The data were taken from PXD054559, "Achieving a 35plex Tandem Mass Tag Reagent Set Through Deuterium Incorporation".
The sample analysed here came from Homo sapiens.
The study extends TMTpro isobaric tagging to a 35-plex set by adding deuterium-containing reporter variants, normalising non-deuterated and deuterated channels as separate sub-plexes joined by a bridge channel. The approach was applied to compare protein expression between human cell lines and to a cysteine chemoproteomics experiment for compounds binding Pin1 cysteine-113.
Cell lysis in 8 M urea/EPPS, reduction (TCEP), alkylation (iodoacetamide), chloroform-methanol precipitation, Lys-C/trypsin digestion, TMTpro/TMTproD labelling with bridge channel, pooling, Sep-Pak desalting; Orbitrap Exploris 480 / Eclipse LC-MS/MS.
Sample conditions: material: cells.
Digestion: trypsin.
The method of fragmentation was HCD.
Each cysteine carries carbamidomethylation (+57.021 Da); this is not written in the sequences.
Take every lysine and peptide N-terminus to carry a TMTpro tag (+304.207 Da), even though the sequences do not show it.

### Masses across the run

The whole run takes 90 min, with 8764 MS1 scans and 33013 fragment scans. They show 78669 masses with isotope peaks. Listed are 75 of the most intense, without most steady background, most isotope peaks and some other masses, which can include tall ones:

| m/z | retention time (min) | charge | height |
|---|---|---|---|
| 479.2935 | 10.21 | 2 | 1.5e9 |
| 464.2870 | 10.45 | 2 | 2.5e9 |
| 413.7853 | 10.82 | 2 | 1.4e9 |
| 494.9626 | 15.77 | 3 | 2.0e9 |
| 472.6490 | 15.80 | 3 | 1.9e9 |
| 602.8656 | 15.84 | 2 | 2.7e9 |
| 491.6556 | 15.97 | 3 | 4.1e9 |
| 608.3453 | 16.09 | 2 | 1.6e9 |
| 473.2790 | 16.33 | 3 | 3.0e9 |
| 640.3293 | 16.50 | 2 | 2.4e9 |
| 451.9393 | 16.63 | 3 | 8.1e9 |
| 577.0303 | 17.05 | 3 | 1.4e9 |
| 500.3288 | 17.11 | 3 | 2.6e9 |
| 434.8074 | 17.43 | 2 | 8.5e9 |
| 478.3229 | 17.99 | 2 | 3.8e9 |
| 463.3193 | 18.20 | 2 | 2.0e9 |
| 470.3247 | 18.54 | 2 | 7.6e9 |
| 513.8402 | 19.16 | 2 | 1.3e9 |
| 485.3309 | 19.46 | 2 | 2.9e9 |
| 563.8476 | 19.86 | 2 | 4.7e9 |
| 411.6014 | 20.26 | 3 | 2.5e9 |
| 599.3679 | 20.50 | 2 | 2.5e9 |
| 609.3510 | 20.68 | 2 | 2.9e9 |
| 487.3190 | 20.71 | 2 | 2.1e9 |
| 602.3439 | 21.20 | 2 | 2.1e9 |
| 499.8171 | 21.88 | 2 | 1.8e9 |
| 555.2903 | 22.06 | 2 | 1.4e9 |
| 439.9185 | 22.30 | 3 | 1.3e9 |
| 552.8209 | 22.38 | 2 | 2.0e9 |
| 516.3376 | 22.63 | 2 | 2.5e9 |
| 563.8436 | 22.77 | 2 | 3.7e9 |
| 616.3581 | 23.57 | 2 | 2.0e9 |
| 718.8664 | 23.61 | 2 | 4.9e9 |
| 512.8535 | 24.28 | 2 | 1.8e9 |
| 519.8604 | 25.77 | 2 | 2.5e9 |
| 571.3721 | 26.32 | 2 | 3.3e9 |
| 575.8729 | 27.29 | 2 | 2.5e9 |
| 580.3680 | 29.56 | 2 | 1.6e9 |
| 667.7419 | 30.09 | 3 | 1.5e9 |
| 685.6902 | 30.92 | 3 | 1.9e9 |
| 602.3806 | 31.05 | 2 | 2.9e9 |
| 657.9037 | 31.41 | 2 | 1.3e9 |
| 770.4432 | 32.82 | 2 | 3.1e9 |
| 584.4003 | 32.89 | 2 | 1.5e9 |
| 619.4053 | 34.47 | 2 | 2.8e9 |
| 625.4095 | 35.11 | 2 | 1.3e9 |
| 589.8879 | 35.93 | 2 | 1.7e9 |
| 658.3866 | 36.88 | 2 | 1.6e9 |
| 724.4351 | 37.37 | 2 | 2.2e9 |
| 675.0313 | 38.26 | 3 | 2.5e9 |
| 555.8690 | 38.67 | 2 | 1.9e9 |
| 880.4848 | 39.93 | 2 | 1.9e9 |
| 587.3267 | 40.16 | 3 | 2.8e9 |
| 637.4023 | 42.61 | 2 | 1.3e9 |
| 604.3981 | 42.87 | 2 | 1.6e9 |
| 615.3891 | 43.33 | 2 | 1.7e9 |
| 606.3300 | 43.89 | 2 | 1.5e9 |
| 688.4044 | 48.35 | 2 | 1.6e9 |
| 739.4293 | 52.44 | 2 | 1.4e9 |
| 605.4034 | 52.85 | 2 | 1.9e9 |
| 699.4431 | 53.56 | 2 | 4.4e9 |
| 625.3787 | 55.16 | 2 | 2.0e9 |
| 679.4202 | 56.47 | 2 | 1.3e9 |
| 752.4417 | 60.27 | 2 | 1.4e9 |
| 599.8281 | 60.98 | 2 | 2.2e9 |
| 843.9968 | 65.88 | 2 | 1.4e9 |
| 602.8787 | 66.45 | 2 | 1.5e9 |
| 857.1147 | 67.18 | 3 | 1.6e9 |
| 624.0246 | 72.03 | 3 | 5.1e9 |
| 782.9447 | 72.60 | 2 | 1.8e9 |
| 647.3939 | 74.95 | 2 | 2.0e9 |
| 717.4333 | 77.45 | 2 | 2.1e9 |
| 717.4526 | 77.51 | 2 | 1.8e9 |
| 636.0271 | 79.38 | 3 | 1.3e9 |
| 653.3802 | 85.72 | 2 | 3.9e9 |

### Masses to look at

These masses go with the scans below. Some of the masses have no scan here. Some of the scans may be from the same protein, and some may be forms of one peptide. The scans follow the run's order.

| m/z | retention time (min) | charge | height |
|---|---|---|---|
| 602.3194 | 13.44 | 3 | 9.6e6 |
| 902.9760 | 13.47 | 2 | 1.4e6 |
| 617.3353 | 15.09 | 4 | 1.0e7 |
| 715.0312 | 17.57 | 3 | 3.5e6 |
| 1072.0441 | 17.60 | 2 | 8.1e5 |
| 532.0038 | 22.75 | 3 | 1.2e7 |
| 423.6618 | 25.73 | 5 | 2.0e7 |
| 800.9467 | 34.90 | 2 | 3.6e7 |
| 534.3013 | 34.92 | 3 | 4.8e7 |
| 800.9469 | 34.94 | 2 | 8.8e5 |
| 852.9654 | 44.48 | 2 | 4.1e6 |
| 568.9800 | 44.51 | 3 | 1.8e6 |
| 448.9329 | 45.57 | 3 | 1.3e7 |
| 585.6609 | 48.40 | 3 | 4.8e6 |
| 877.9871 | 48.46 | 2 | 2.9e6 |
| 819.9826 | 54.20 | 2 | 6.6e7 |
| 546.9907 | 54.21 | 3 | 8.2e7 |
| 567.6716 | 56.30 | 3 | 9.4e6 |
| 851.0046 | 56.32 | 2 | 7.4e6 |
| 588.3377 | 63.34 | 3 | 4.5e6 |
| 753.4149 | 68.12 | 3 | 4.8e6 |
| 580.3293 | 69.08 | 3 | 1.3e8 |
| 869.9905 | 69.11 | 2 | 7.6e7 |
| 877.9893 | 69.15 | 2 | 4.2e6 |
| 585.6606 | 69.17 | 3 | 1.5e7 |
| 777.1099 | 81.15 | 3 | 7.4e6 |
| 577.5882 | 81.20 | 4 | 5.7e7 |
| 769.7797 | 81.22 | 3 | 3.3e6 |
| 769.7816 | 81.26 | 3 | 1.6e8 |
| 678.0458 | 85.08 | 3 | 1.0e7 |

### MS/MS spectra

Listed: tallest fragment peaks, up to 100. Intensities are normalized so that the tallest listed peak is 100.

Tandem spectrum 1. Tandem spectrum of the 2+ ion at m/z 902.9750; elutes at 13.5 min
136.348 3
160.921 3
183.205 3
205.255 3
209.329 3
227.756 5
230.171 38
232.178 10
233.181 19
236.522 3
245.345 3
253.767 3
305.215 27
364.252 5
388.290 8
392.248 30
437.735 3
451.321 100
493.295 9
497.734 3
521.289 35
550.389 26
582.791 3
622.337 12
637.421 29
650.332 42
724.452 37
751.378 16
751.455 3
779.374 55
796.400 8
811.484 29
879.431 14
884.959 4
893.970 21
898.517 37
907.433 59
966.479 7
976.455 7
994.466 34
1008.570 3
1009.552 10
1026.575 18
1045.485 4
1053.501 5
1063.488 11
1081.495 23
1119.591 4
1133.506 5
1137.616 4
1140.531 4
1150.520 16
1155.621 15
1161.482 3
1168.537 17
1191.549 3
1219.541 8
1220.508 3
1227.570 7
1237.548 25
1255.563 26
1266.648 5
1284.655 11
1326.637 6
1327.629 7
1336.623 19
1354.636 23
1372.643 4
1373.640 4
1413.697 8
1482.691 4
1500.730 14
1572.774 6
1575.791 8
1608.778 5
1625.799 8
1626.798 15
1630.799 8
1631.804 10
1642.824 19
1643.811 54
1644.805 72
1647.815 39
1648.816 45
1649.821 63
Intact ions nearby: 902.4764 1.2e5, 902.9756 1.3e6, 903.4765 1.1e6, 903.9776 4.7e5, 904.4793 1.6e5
Sequences that fit:
1. SEEEQSSSSVK - confident, 99%
Source protein: Heterogeneous nuclear ribonucleoproteins C1/C2 (HNRNPC, P07910)
Ions assigned: whole tag (305.22), a1 (364.25), b1 (392.25), y1 (451.32), a2 (493.30), b2 (521.29), y2 (550.39), a3 (622.34), y3 (637.42), b3 (650.33), y4 (724.45), a4 (751.38), b4 (779.37), y5 (811.48), parent-18(2+) (893.97), y6 (898.52), b5 (907.43), b6-18 (976.46), b6 (994.47), y7-18 (1008.57), y7-17 (1009.55), y7 (1026.58), a7 (1053.50), b7-18 (1063.49), b7 (1081.50), y8-18 (1137.62), a8 (1140.53), b8-18 (1150.52), y8 (1155.62), b8 (1168.54), a9 (1227.57), b9-18 (1237.55), b9 (1255.56), y9-18 (1266.65), y9 (1284.66), a10 (1326.64), a10 iso1 (1327.63), b10-18 (1336.62), b10 (1354.64), y10 (1413.70)

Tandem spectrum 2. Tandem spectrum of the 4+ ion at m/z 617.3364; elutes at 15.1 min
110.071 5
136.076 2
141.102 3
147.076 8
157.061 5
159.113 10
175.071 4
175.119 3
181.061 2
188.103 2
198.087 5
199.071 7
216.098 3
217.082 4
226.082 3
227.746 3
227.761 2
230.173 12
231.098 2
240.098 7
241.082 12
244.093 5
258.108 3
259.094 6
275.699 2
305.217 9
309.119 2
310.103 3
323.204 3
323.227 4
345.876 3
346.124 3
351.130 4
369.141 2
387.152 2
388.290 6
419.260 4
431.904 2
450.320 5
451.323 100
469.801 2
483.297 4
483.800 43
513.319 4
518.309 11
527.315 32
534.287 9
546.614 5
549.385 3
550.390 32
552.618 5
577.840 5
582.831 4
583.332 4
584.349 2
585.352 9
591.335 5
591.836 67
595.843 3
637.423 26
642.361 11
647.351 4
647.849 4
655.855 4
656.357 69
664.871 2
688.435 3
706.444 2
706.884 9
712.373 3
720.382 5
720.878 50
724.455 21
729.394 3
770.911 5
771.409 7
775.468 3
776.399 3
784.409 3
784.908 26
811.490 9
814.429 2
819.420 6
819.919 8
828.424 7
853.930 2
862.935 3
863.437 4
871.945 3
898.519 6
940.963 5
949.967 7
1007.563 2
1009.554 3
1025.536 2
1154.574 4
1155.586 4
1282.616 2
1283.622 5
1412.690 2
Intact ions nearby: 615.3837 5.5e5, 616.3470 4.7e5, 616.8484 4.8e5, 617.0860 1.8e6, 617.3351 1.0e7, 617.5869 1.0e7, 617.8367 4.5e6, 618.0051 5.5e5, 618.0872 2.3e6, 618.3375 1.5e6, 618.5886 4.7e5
Compared with scan 1, this peptide measures about 661.38 Da heavier. The peaks in common include that scan's y1, y2, y3, y4, y5 and y6.
Sequences that fit:
1. NDKSEEEQSSSSVK - confident, 99%
Source protein: Heterogeneous nuclear ribonucleoproteins C1/C2 (HNRNPC, P07910)
Ions assigned: internal SS-28 (147.08), internal SS-18 (157.06), internal SS (175.07), internal QS-28 (188.10), internal QS-18 (198.09), internal SE-18 (199.07), internal QS (216.10), internal SE (217.08), internal EE-28 (231.10), internal EQ-18 (240.10), internal EE-18 (241.08), internal EQ (258.11), internal EE (259.09), y2(2+) (275.70), whole tag (305.22), internal SEE (346.12), internal EEQ-18 (369.14), internal EEQ (387.15), b1 (419.26), y1 (451.32), b3(2+) (483.80), b4-18(2+) (518.31), b4(2+) (527.32), b2 (534.29), y2 (550.39), b5-18(2+) (582.83), b5-18(2+) iso1 (583.33), b5(2+) (591.84), y3 (637.42), b6-18(2+) (647.35), b6-17(2+) (647.85), b6(2+) (656.36), y4-18 (706.44), b7-17(2+) (712.37), b7(2+) (720.88), y4 (724.46), b8-17(2+) (776.40), b8(2+) (784.91), y5 (811.49), b9-18(2+) (819.42), b9-17(2+) (819.92), b9(2+) (828.42), b10-18(2+) (862.94), b10-17(2+) (863.44), b10(2+) (871.95), y6 (898.52), b12-18(2+) (949.97), y7-17 (1009.55)

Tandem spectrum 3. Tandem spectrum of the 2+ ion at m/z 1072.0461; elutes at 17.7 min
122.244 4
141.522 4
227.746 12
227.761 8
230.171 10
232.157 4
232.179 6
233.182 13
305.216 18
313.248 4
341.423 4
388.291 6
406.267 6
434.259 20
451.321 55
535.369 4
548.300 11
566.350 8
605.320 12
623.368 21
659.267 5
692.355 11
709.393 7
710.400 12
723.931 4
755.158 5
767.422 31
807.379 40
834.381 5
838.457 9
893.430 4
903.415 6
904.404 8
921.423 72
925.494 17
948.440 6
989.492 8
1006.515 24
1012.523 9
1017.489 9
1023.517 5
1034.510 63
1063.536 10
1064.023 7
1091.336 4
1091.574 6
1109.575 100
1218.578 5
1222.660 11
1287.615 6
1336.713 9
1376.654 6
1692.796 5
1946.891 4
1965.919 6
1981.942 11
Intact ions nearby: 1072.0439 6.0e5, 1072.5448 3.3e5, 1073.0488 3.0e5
Sequences that fit:
1. ENGSDNLPSSAGSGDK - confident, 99%
Source protein: Tumor protein D54 (TPD52L2, O43399)
Ions assigned: whole tag (305.22), a1 (406.27), b1 (434.26), y1 (451.32), b2 (548.30), y2 (566.35), b3 (605.32), y3 (623.37), b4 (692.36), y4 (710.40), y5 (767.42), b5 (807.38), y6 (838.46), a6 (893.43), b6-18 (903.42), b6-17 (904.40), b6 (921.42), y7 (925.49), a7 (1006.52), y8 (1012.52), b7-17 (1017.49), b7 (1034.51), parent-17(2+) (1063.54), y9-18 (1091.57), y9 (1109.58), b9 (1218.58), y10 (1222.66), b10-18 (1287.62), y11 (1336.71), b11 (1376.65)

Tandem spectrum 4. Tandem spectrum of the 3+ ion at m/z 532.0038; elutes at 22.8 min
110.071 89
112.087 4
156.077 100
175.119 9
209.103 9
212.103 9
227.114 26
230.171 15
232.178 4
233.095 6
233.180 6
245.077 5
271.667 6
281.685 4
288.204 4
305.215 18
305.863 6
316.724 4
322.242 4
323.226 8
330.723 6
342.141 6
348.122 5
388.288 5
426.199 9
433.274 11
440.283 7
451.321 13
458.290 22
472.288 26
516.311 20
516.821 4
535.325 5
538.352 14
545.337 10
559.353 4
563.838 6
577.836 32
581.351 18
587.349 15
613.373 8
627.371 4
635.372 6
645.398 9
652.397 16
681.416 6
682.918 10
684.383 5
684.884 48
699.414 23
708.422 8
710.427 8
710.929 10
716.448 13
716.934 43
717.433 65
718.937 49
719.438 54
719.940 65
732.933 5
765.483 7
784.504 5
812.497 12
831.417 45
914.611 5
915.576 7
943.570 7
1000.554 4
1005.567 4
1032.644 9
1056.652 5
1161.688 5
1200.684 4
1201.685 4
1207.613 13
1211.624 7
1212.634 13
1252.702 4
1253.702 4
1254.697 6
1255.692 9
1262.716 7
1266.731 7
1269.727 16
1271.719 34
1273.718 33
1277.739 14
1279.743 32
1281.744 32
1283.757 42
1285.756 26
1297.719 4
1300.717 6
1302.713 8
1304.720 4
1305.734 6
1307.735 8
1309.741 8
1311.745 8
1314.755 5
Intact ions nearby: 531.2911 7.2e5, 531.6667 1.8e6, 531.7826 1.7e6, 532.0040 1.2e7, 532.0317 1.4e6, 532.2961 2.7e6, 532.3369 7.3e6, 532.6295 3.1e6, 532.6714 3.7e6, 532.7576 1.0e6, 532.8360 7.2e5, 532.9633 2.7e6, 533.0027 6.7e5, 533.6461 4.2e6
Sequences that fit:
1. TRPGLLNSK - fairly confident, 90%
Source protein: Lon protease homolog 2, peroxisomal (LONP2, Q86WA8)
Ions assigned: imm. R-17 (112.09), b2(2+) (281.69), whole tag (305.22), y1 (451.32), y7(2+) (516.82), y2 (538.35), b2-17 (545.34), b8-17(2+) (563.84), y3-17 (635.37), y3 (652.40), b4-17 (699.41), b4 (716.45), y4 (765.48), b5-17 (812.50), y7 (1032.64), b7 (1056.65)

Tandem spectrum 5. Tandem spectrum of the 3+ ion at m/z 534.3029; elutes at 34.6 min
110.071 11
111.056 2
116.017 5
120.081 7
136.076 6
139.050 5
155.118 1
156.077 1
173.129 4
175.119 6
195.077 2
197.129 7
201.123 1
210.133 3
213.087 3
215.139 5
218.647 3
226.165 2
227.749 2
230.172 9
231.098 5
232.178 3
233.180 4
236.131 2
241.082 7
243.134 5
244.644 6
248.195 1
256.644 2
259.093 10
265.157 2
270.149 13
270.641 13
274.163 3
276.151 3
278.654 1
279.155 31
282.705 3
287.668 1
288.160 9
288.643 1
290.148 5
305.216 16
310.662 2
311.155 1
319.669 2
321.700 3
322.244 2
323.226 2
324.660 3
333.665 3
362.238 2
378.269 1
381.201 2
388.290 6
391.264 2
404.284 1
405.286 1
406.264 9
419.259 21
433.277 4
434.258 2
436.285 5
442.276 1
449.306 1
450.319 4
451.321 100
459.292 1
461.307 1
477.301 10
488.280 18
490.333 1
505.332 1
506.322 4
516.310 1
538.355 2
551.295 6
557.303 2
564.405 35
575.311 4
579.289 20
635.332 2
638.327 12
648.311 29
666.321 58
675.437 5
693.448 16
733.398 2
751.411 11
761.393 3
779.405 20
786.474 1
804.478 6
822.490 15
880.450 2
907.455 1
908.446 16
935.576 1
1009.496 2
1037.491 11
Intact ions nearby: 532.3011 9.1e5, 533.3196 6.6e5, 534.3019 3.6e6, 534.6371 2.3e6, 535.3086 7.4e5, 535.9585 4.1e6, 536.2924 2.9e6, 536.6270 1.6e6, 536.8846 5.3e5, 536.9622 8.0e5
Sequences that fit:
1. NCSIEEIK - fairly confident, 90%
2. CNSLEEIK - doubtful, 10%
Source protein: Caspase activity and apoptosis inhibitor 1 (CAAP1, Q9H8G2)
Ions assigned, assuming the first: internal SI-28 (173.13), internal SI (201.12), internal IE-28 (215.14), y1(2+) (226.17), internal EE-28 (231.10), internal EE-18 (241.08), internal IE (243.13), internal EE (259.09), y2(2+) (282.71), whole tag (305.22), a1 (391.26), b1 (419.26), y1 (451.32), a2 (551.30), y2 (564.41), b2 (579.29), a3 (638.33), b3-18 (648.31), b3 (666.32), y3-18 (675.44), y3 (693.45), a4 (751.41), b4-18 (761.39), b4 (779.41), y4-18 (804.48), y4 (822.49), a5 (880.45), b5 (908.45), y5 (935.58), a6 (1009.50), b6 (1037.49)

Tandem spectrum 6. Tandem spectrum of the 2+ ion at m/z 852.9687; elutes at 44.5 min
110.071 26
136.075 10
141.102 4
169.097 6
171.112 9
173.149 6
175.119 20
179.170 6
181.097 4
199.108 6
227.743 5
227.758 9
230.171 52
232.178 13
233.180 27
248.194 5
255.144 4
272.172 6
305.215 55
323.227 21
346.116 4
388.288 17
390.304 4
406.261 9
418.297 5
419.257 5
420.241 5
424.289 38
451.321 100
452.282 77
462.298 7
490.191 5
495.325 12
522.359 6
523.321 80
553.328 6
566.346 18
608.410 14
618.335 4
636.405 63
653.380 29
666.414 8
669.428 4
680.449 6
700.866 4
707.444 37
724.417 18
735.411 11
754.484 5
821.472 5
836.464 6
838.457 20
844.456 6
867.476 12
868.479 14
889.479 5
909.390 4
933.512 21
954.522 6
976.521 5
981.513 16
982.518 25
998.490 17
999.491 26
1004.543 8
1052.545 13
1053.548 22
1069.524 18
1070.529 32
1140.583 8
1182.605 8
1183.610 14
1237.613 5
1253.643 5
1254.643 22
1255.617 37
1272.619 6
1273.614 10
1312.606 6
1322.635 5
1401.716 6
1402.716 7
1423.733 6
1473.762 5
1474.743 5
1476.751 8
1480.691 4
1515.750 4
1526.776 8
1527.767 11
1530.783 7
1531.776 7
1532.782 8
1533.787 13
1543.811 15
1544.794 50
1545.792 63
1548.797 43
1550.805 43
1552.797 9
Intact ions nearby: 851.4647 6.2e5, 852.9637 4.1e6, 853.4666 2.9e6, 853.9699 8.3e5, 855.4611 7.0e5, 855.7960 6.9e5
Sequences that fit:
1. FALACNASDK - confident, 99%
Source protein: Replication factor C subunit 2 (RFC2, P35250)
Ions assigned: whole tag (305.22), internal ACN (346.12), a1 (424.29), y1 (451.32), b1 (452.28), a2 (495.33), b2 (523.32), y2 (566.35), a3 (608.41), b3 (636.41), y3 (653.38), b4 (707.44), y4 (724.42), y5 (838.46), parent-17(2+) (844.46), b5 (867.48), b6 (981.51), y6 (998.49), b7 (1052.55), y7 (1069.52), y8 (1182.61), y9 (1253.64)

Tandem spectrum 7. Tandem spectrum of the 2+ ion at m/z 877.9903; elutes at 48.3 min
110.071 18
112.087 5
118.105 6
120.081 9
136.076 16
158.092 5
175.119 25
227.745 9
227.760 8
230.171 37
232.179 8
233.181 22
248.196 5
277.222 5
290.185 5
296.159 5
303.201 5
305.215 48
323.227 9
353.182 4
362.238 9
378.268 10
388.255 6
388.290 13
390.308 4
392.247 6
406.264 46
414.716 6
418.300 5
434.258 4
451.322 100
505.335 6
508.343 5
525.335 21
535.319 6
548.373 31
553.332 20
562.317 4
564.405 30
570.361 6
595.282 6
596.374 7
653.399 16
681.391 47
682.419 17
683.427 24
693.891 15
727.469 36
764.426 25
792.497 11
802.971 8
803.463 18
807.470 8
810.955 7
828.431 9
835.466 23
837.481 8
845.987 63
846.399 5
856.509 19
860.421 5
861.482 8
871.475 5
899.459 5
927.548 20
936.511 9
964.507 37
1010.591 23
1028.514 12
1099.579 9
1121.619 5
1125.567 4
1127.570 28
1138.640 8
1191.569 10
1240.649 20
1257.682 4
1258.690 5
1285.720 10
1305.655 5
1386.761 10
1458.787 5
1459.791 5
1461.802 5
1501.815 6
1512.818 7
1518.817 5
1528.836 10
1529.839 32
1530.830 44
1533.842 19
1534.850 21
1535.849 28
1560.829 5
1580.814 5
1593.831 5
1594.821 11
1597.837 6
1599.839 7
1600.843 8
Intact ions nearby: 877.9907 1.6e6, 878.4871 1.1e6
Sequences that fit:
1. TFQM[Oxidation]AEYLK - confident, 99%
Source protein: Replication factor C subunit 2 (RFC2, P35250)
Ions assigned: imm. F (120.08), imm. Y (136.08), whole tag (305.22), a1 (378.27), b1 (406.26), y1 (451.32), a2 (525.34), b2-18 (535.32), b2 (553.33), y2 (564.41), a3 (653.40), b3 (681.39), y3 (727.47), b4-64 (764.43), b4 (828.43), b5-64 (835.47), parent-64(2+) (845.99), y4 (856.51), b5 (899.46), y5 (927.55), b6-64 (964.51), y6-64 (1010.59), b6 (1028.51), b7-64 (1127.57), y7-64 (1138.64), b7 (1191.57), b8-64 (1240.65), y8-64 (1285.72)

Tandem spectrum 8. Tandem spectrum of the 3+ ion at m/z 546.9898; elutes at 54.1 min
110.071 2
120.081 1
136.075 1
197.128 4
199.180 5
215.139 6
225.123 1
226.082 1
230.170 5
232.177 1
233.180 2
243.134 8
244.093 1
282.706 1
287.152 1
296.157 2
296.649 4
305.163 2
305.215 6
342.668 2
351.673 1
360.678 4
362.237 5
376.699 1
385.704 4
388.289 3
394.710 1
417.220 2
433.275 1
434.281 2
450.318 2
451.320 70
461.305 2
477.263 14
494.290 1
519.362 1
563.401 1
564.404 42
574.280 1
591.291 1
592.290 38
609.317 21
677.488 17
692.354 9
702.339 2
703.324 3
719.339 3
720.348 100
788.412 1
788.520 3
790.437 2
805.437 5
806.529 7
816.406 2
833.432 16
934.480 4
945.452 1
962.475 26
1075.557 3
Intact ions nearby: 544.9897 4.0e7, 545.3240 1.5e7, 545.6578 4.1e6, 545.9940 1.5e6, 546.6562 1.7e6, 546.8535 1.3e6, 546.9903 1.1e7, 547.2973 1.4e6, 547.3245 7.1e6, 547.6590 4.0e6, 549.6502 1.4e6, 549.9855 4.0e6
Sequences that fit:
1. GDDQLELIK - confident, 99%
Source protein: Heterogeneous nuclear ribonucleoproteins C1/C2 (HNRNPC, P07910) (or a close relative)
Ions assigned: internal LE-28 (215.14), internal LE-18 (225.12), internal LE (243.13), internal DQ (244.09), y2(2+) (282.71), whole tag (305.22), b1 (362.24), y1 (451.32), b2 (477.26), y2 (564.40), b3-18 (574.28), b3 (592.29), y3 (677.49), a4 (692.35), b4-18 (702.34), b4-17 (703.32), b4 (720.35), y4-18 (788.52), a5 (805.44), y4 (806.53), b5-17 (816.41), b5 (833.43), a6 (934.48), b6-17 (945.45), b6 (962.48), b7 (1075.56)

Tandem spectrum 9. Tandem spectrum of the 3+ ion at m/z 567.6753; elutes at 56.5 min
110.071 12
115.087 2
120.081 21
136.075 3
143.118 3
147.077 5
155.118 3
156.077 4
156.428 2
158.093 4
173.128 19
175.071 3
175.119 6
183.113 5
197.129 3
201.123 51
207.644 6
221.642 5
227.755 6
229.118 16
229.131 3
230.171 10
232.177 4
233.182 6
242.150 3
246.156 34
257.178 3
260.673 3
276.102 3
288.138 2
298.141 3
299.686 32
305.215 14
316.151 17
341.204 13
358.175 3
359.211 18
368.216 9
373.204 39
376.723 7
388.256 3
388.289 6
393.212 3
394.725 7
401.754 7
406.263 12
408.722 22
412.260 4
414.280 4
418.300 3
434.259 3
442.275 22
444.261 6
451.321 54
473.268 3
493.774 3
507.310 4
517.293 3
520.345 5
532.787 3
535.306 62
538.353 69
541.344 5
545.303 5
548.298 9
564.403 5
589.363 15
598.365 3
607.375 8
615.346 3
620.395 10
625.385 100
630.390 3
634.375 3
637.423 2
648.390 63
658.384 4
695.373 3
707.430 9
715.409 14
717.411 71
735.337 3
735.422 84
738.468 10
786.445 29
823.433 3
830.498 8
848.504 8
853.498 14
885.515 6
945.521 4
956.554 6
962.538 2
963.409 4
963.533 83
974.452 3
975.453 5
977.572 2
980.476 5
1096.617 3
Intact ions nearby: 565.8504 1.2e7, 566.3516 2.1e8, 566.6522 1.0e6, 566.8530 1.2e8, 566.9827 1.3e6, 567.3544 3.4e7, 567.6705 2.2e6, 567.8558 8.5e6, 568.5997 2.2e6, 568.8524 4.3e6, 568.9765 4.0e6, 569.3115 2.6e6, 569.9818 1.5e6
Sequences that fit:
1. TELSIDISSK - fairly confident, 90%
Source protein: Septin-9 (SEPTIN9, Q9UHD8)
Ions assigned: internal SS-28 (147.08), internal LS-28 (173.13), internal SS (175.07), internal LS-18 (183.11), internal LS (201.12), internal ID (229.12), y2-18(2+) (260.67), internal SID-18 (298.14), whole tag (305.22), internal SID (316.15), b1 (406.26), y1 (451.32), a2 (507.31), b2-18 (517.29), y2-18 (520.35), b2 (535.31), y2 (538.35), y3-18 (607.38), a3 (620.40), y3 (625.39), b3 (648.39), a4 (707.43), b4-18 (717.41), b4 (735.42), y4 (738.47), b5-18 (830.50), b5 (848.50), y5 (853.50), b6-18 (945.52), b6 (963.53)

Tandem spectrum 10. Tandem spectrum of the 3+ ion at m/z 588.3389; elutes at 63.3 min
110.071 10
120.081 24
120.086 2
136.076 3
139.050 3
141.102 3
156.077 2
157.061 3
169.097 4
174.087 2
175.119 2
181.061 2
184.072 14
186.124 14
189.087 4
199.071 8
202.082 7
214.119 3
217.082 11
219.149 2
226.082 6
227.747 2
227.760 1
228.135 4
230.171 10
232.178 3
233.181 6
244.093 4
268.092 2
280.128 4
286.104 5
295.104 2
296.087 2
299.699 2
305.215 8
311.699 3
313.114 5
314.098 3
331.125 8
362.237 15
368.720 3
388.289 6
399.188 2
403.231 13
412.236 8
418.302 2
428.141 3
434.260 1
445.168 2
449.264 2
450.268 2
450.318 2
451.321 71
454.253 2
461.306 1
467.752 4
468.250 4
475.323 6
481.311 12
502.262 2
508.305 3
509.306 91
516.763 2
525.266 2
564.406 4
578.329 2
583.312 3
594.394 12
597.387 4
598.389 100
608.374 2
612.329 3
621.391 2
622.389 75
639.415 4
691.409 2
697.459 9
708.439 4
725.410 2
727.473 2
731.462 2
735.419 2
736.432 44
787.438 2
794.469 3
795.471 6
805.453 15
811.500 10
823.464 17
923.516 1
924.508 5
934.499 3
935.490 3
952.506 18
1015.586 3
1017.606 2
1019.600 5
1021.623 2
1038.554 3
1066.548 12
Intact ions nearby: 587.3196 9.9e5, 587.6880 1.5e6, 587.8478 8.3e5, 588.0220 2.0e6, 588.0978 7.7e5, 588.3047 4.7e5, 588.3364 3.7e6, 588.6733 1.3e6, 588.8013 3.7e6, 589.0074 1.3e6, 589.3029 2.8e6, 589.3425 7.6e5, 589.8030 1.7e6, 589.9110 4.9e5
Sequences that fit:
1. GFINSENVFK - confident, 99%
Source protein: Replication factor C subunit 2 (RFC2, P35250)
Ions assigned: imm. F (120.08), internal NS-28 (174.09), internal NS-18 (184.07), internal NV-28 (186.12), internal SE-28 (189.09), internal SE-18 (199.07), internal NS (202.08), internal NV (214.12), internal SE (217.08), internal EN-18 (226.08), internal IN (228.14), internal EN (244.09), y2(2+) (299.70), whole tag (305.22), internal NSE-18 (313.11), internal NSE (331.13), b1 (362.24), internal NSEN (445.17), y1 (451.32), a2 (481.31), b2 (509.31), a3 (594.39), y2 (598.39), b3 (622.39), y3 (697.46), a4 (708.44), b4 (736.43), y4-17 (794.47), a5 (795.47), b5-18 (805.45), y4 (811.50), b5 (823.46), y5-17 (923.52), a6 (924.51), b6-18 (934.50), b6-17 (935.49), b6 (952.51), a7 (1038.55), b7 (1066.55)

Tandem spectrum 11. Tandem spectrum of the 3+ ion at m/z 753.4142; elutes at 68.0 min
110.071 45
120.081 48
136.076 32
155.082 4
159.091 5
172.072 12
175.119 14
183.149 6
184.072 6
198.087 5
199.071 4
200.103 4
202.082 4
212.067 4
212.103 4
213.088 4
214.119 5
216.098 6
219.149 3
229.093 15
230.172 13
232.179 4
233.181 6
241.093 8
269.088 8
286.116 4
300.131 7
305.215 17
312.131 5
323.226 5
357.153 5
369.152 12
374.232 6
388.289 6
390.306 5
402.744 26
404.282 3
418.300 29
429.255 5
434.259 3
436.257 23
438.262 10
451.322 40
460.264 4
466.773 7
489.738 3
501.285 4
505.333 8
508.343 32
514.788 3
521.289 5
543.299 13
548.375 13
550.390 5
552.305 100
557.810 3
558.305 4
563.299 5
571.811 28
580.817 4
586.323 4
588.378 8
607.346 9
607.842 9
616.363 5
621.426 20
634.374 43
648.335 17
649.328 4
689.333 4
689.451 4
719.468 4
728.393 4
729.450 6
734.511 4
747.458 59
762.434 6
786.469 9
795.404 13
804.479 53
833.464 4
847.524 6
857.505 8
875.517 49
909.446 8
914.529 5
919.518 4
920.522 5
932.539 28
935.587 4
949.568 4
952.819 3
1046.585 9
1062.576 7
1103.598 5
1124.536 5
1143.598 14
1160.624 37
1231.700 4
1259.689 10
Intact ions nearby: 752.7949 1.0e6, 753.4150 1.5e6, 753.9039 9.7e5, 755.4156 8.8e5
Sequences that fit:
1. MPDFNSQAQSNLLGK - fairly confident, 90%
Source protein: Motor neuron and pancreas homeobox protein 1 (MNX1, P50219)
Ions assigned: imm. F (120.08), whole tag (305.22), b1 (436.26), y1 (451.32), y2 (508.34), y3 (621.43), b3 (648.34), y4 (734.51), b4 (795.40), b5 (909.45), y6 (935.59), b7 (1124.54)

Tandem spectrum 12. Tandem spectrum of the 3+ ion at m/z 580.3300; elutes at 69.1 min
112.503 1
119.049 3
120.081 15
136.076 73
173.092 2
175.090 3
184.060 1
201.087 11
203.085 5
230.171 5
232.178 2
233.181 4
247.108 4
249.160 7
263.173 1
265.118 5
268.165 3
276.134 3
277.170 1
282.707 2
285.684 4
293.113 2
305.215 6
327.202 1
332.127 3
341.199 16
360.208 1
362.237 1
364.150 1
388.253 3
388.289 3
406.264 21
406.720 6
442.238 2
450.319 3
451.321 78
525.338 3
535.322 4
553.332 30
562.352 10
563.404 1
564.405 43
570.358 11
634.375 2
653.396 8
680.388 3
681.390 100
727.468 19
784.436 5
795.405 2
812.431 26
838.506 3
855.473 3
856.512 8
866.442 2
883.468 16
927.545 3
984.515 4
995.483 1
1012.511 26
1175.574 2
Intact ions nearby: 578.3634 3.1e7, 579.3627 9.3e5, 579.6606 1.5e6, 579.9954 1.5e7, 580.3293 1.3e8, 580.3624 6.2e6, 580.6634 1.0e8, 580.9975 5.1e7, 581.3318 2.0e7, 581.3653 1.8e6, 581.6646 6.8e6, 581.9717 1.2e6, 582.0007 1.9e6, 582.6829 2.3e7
Relative to scan 7, the neutral mass is about 16.00 Da lighter. Recurring here: that scan's b1, b2, b3, y1, y2, y3, y4 and y5. Shifted by that mass: scan 7's b4 to 812.43, b5 to 883.47, b6 to 1012.51, b7 to 1175.57.
Sequences that fit:
1. TFQMAEYLK - confident, 99%
Source protein: Replication factor C subunit 2 (RFC2, P35250)
Ions assigned: imm. F (120.08), imm. Y (136.08), internal AE-28 (173.09), internal MA-28 (175.09), internal AE (201.09), internal MA (203.09), internal EY-28 (265.12), internal FQ (276.13), y2(2+) (282.71), internal EY (293.11), whole tag (305.22), internal MAE (332.13), internal AEY (364.15), b1 (406.26), y1 (451.32), a2 (525.34), b2-18 (535.32), b2 (553.33), y2 (564.41), a3 (653.40), b3 (681.39), y3 (727.47), a4 (784.44), b4-17 (795.41), b4 (812.43), y4-18 (838.51), a5 (855.47), y4 (856.51), b5-17 (866.44), b5 (883.47), y5 (927.55), a6 (984.52), b6-17 (995.48), b6 (1012.51), b7 (1175.57)

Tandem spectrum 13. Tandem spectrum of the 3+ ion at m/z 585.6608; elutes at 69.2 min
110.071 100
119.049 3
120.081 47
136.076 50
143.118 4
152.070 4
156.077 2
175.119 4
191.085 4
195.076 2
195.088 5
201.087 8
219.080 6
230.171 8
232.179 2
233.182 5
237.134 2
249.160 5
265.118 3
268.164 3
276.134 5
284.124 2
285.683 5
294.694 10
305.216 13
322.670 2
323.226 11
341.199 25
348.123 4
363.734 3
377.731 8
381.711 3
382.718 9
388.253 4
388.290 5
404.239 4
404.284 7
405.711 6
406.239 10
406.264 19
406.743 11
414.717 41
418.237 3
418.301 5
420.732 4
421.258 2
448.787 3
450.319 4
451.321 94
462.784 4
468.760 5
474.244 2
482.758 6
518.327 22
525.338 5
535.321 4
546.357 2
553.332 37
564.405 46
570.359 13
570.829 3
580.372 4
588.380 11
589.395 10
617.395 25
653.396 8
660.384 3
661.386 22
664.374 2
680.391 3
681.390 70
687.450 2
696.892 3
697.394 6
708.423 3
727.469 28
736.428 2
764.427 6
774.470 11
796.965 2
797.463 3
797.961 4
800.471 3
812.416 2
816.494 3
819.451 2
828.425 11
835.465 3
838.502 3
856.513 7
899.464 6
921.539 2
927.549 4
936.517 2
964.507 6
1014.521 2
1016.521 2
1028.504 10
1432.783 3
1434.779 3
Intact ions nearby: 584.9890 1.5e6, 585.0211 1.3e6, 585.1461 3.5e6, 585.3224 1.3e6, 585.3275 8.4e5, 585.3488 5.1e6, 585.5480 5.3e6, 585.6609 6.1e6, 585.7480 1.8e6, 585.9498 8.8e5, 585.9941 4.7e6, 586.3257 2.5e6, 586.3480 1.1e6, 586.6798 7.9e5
Same neutral mass as scan 7, in a different charge state, but 21 min later. Recurring here: that scan's b4, b5, b6, y1, y2, y3, y4 and y5.
Sequences that fit:
1. TFQM[Oxidation]AEYLK - confident, 99%
Source protein: Replication factor C subunit 2 (RFC2, P35250)
Ions assigned: imm. F (120.08), imm. Y (136.08), internal M[Oxidation]A-28 (191.09), internal AE (201.09), internal M[Oxidation]A (219.08), internal FQ (276.13), whole tag (305.22), internal M[Oxidation]AE (348.12), b1 (406.26), y1 (451.32), a2 (525.34), b2-18 (535.32), b2 (553.33), y2 (564.41), a3 (653.40), b3 (681.39), y3 (727.47), b4-64 (764.43), b4 (828.43), b5-64 (835.47), y4-18 (838.50), y4 (856.51), b5 (899.46), y5 (927.55), b6-64 (964.51), b6 (1028.50)

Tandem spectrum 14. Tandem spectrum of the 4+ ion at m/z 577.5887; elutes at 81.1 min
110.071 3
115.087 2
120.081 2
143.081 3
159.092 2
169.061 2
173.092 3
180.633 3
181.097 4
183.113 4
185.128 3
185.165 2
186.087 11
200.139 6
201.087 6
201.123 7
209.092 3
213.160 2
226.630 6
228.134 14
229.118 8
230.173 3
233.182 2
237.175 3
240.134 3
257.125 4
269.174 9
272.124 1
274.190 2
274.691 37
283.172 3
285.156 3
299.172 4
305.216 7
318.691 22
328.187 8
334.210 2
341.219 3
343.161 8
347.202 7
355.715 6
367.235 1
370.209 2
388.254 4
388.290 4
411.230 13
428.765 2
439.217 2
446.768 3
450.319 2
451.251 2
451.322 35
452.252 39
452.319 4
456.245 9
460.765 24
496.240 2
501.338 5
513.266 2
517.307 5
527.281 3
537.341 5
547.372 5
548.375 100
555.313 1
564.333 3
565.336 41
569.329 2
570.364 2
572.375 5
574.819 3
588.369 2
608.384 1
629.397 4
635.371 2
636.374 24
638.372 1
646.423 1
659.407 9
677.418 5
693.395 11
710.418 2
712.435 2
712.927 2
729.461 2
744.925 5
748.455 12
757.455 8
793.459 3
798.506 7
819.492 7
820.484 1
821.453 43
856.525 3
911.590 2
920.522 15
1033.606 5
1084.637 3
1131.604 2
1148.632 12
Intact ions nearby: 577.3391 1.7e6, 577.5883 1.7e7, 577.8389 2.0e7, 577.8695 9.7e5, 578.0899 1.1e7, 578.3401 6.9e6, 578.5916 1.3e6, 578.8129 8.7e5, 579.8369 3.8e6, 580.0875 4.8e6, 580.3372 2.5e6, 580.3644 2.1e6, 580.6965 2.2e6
Sequences that fit:
1. M[Oxidation]IAGQVLDINLAAEPK - confident, 99%
Source protein: Heterogeneous nuclear ribonucleoproteins C1/C2 (HNRNPC, P07910)
Ions assigned: internal AA-28 (115.09), internal AA (143.08), internal AE-28 (173.09), internal IA (185.13), internal VL-28 (185.17), internal GQ (186.09), internal QV-28 (200.14), internal AE (201.09), internal LD-28 (201.12), internal VL (213.16), internal QV (228.13), internal LD (229.12), internal AGQ (257.13), internal AAE (272.12), y2(2+) (274.69), internal GQV (285.16), internal NLA (299.17), whole tag (305.22), internal VLD (328.19), internal QVL (341.22), internal DIN (343.16), internal IAGQ (370.21), y1 (451.32), b1 (452.25), internal QVLD (456.25), b2-64 (501.34), a2 (537.34), y2 (548.38), b2 (565.34), b3-64 (572.38), a3 (608.38), b4-64 (629.40), b3 (636.37), y3-18 (659.41), y3 (677.42), b4 (693.40), y4 (748.46), b5-64 (757.46), a5 (793.46), y5 (819.49), b5 (821.45), b6-64 (856.53), b6 (920.52), b7 (1033.61), b8-64 (1084.64), b8-17 (1131.60), b8 (1148.63)

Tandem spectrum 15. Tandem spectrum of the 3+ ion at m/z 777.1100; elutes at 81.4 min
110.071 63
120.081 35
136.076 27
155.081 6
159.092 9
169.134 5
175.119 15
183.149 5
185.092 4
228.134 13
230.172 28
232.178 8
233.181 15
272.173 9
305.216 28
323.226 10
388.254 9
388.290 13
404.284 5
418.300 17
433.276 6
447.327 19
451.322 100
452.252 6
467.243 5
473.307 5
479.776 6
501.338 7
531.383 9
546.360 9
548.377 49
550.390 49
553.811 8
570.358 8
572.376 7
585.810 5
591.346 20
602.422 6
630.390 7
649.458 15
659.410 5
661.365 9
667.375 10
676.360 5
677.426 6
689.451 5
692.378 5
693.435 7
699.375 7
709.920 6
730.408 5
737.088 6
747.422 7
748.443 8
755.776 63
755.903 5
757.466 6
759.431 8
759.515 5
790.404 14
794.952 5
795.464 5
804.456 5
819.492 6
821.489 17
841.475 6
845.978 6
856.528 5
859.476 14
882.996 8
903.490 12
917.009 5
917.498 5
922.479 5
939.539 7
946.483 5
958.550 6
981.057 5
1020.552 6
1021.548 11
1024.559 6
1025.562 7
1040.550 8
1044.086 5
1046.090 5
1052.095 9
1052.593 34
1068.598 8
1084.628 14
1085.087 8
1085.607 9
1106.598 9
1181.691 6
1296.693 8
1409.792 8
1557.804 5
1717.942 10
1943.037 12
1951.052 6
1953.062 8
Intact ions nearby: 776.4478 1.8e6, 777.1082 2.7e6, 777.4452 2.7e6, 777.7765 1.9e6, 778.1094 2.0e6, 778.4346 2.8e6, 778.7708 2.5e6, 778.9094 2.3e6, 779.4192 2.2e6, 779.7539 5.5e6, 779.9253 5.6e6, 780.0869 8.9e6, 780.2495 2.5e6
Sequences that fit: unassigned

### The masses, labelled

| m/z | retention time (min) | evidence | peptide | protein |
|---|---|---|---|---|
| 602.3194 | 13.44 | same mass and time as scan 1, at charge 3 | SEEEQSSSSVK | HNRNPC |
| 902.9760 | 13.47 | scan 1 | SEEEQSSSSVK | HNRNPC |
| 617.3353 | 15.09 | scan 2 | NDKSEEEQSSSSVK | HNRNPC |
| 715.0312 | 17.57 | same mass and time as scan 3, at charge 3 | ENGSDNLPSSAGSGDK | TPD52L2 |
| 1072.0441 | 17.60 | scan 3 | ENGSDNLPSSAGSGDK | TPD52L2 |
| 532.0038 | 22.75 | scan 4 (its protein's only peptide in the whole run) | TRPGLLNSK | LONP2 (rests on one peptide) |
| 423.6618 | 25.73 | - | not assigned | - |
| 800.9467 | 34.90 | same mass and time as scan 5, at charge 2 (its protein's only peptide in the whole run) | NCSIEEIK | CAAP1 (rests on one peptide) |
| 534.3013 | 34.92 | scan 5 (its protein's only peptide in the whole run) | NCSIEEIK | CAAP1 (rests on one peptide) |
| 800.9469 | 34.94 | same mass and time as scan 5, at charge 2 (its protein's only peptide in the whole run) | NCSIEEIK | CAAP1 (rests on one peptide) |
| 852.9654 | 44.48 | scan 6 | FALACNASDK | RFC2 |
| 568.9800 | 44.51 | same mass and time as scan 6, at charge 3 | FALACNASDK | RFC2 |
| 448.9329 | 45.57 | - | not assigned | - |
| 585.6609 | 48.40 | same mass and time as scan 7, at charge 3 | TFQM[Oxidation]AEYLK | RFC2 |
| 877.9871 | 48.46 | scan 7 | TFQM[Oxidation]AEYLK | RFC2 |
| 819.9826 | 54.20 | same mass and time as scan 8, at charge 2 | GDDQLELIK | HNRNPC (or a close relative) |
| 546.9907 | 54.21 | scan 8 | GDDQLELIK | HNRNPC (or a close relative) |
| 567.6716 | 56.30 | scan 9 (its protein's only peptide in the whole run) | TELSIDISSK | SEPTIN9 (rests on one peptide) |
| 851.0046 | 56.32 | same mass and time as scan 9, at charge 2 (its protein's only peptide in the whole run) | TELSIDISSK | SEPTIN9 (rests on one peptide) |
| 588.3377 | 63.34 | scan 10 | GFINSENVFK | RFC2 |
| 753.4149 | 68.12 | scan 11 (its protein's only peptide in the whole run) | MPDFNSQAQSNLLGK | MNX1 (rests on one peptide) |
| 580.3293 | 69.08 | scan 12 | TFQMAEYLK | RFC2 |
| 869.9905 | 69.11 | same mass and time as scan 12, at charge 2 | TFQMAEYLK | RFC2 |
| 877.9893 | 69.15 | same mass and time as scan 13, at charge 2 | TFQM[Oxidation]AEYLK | RFC2 |
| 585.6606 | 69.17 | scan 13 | TFQM[Oxidation]AEYLK | RFC2 |
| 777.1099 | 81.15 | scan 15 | not assigned | - |
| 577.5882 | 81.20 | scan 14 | M[Oxidation]IAGQVLDINLAAEPK | HNRNPC |
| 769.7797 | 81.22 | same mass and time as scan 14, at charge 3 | M[Oxidation]IAGQVLDINLAAEPK | HNRNPC |
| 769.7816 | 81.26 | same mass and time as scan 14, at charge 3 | M[Oxidation]IAGQVLDINLAAEPK | HNRNPC |
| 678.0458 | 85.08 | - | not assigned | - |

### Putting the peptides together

- Scans 1, 2, 8 and 14: 4 peptides of Heterogeneous nuclear ribonucleoproteins C1/C2 (HNRNPC, P07910). These scans cover residues 74-89, 230-243 and 276-284 of its 306 residues. 1 of the peptides could also come from a close relative.
- Scans 6, 7, 10, 12 and 13: 3 peptides of Replication factor C subunit 2 (RFC2, P35250). These scans cover residues 167-176, 244-253 and 305-313 of its 354 residues.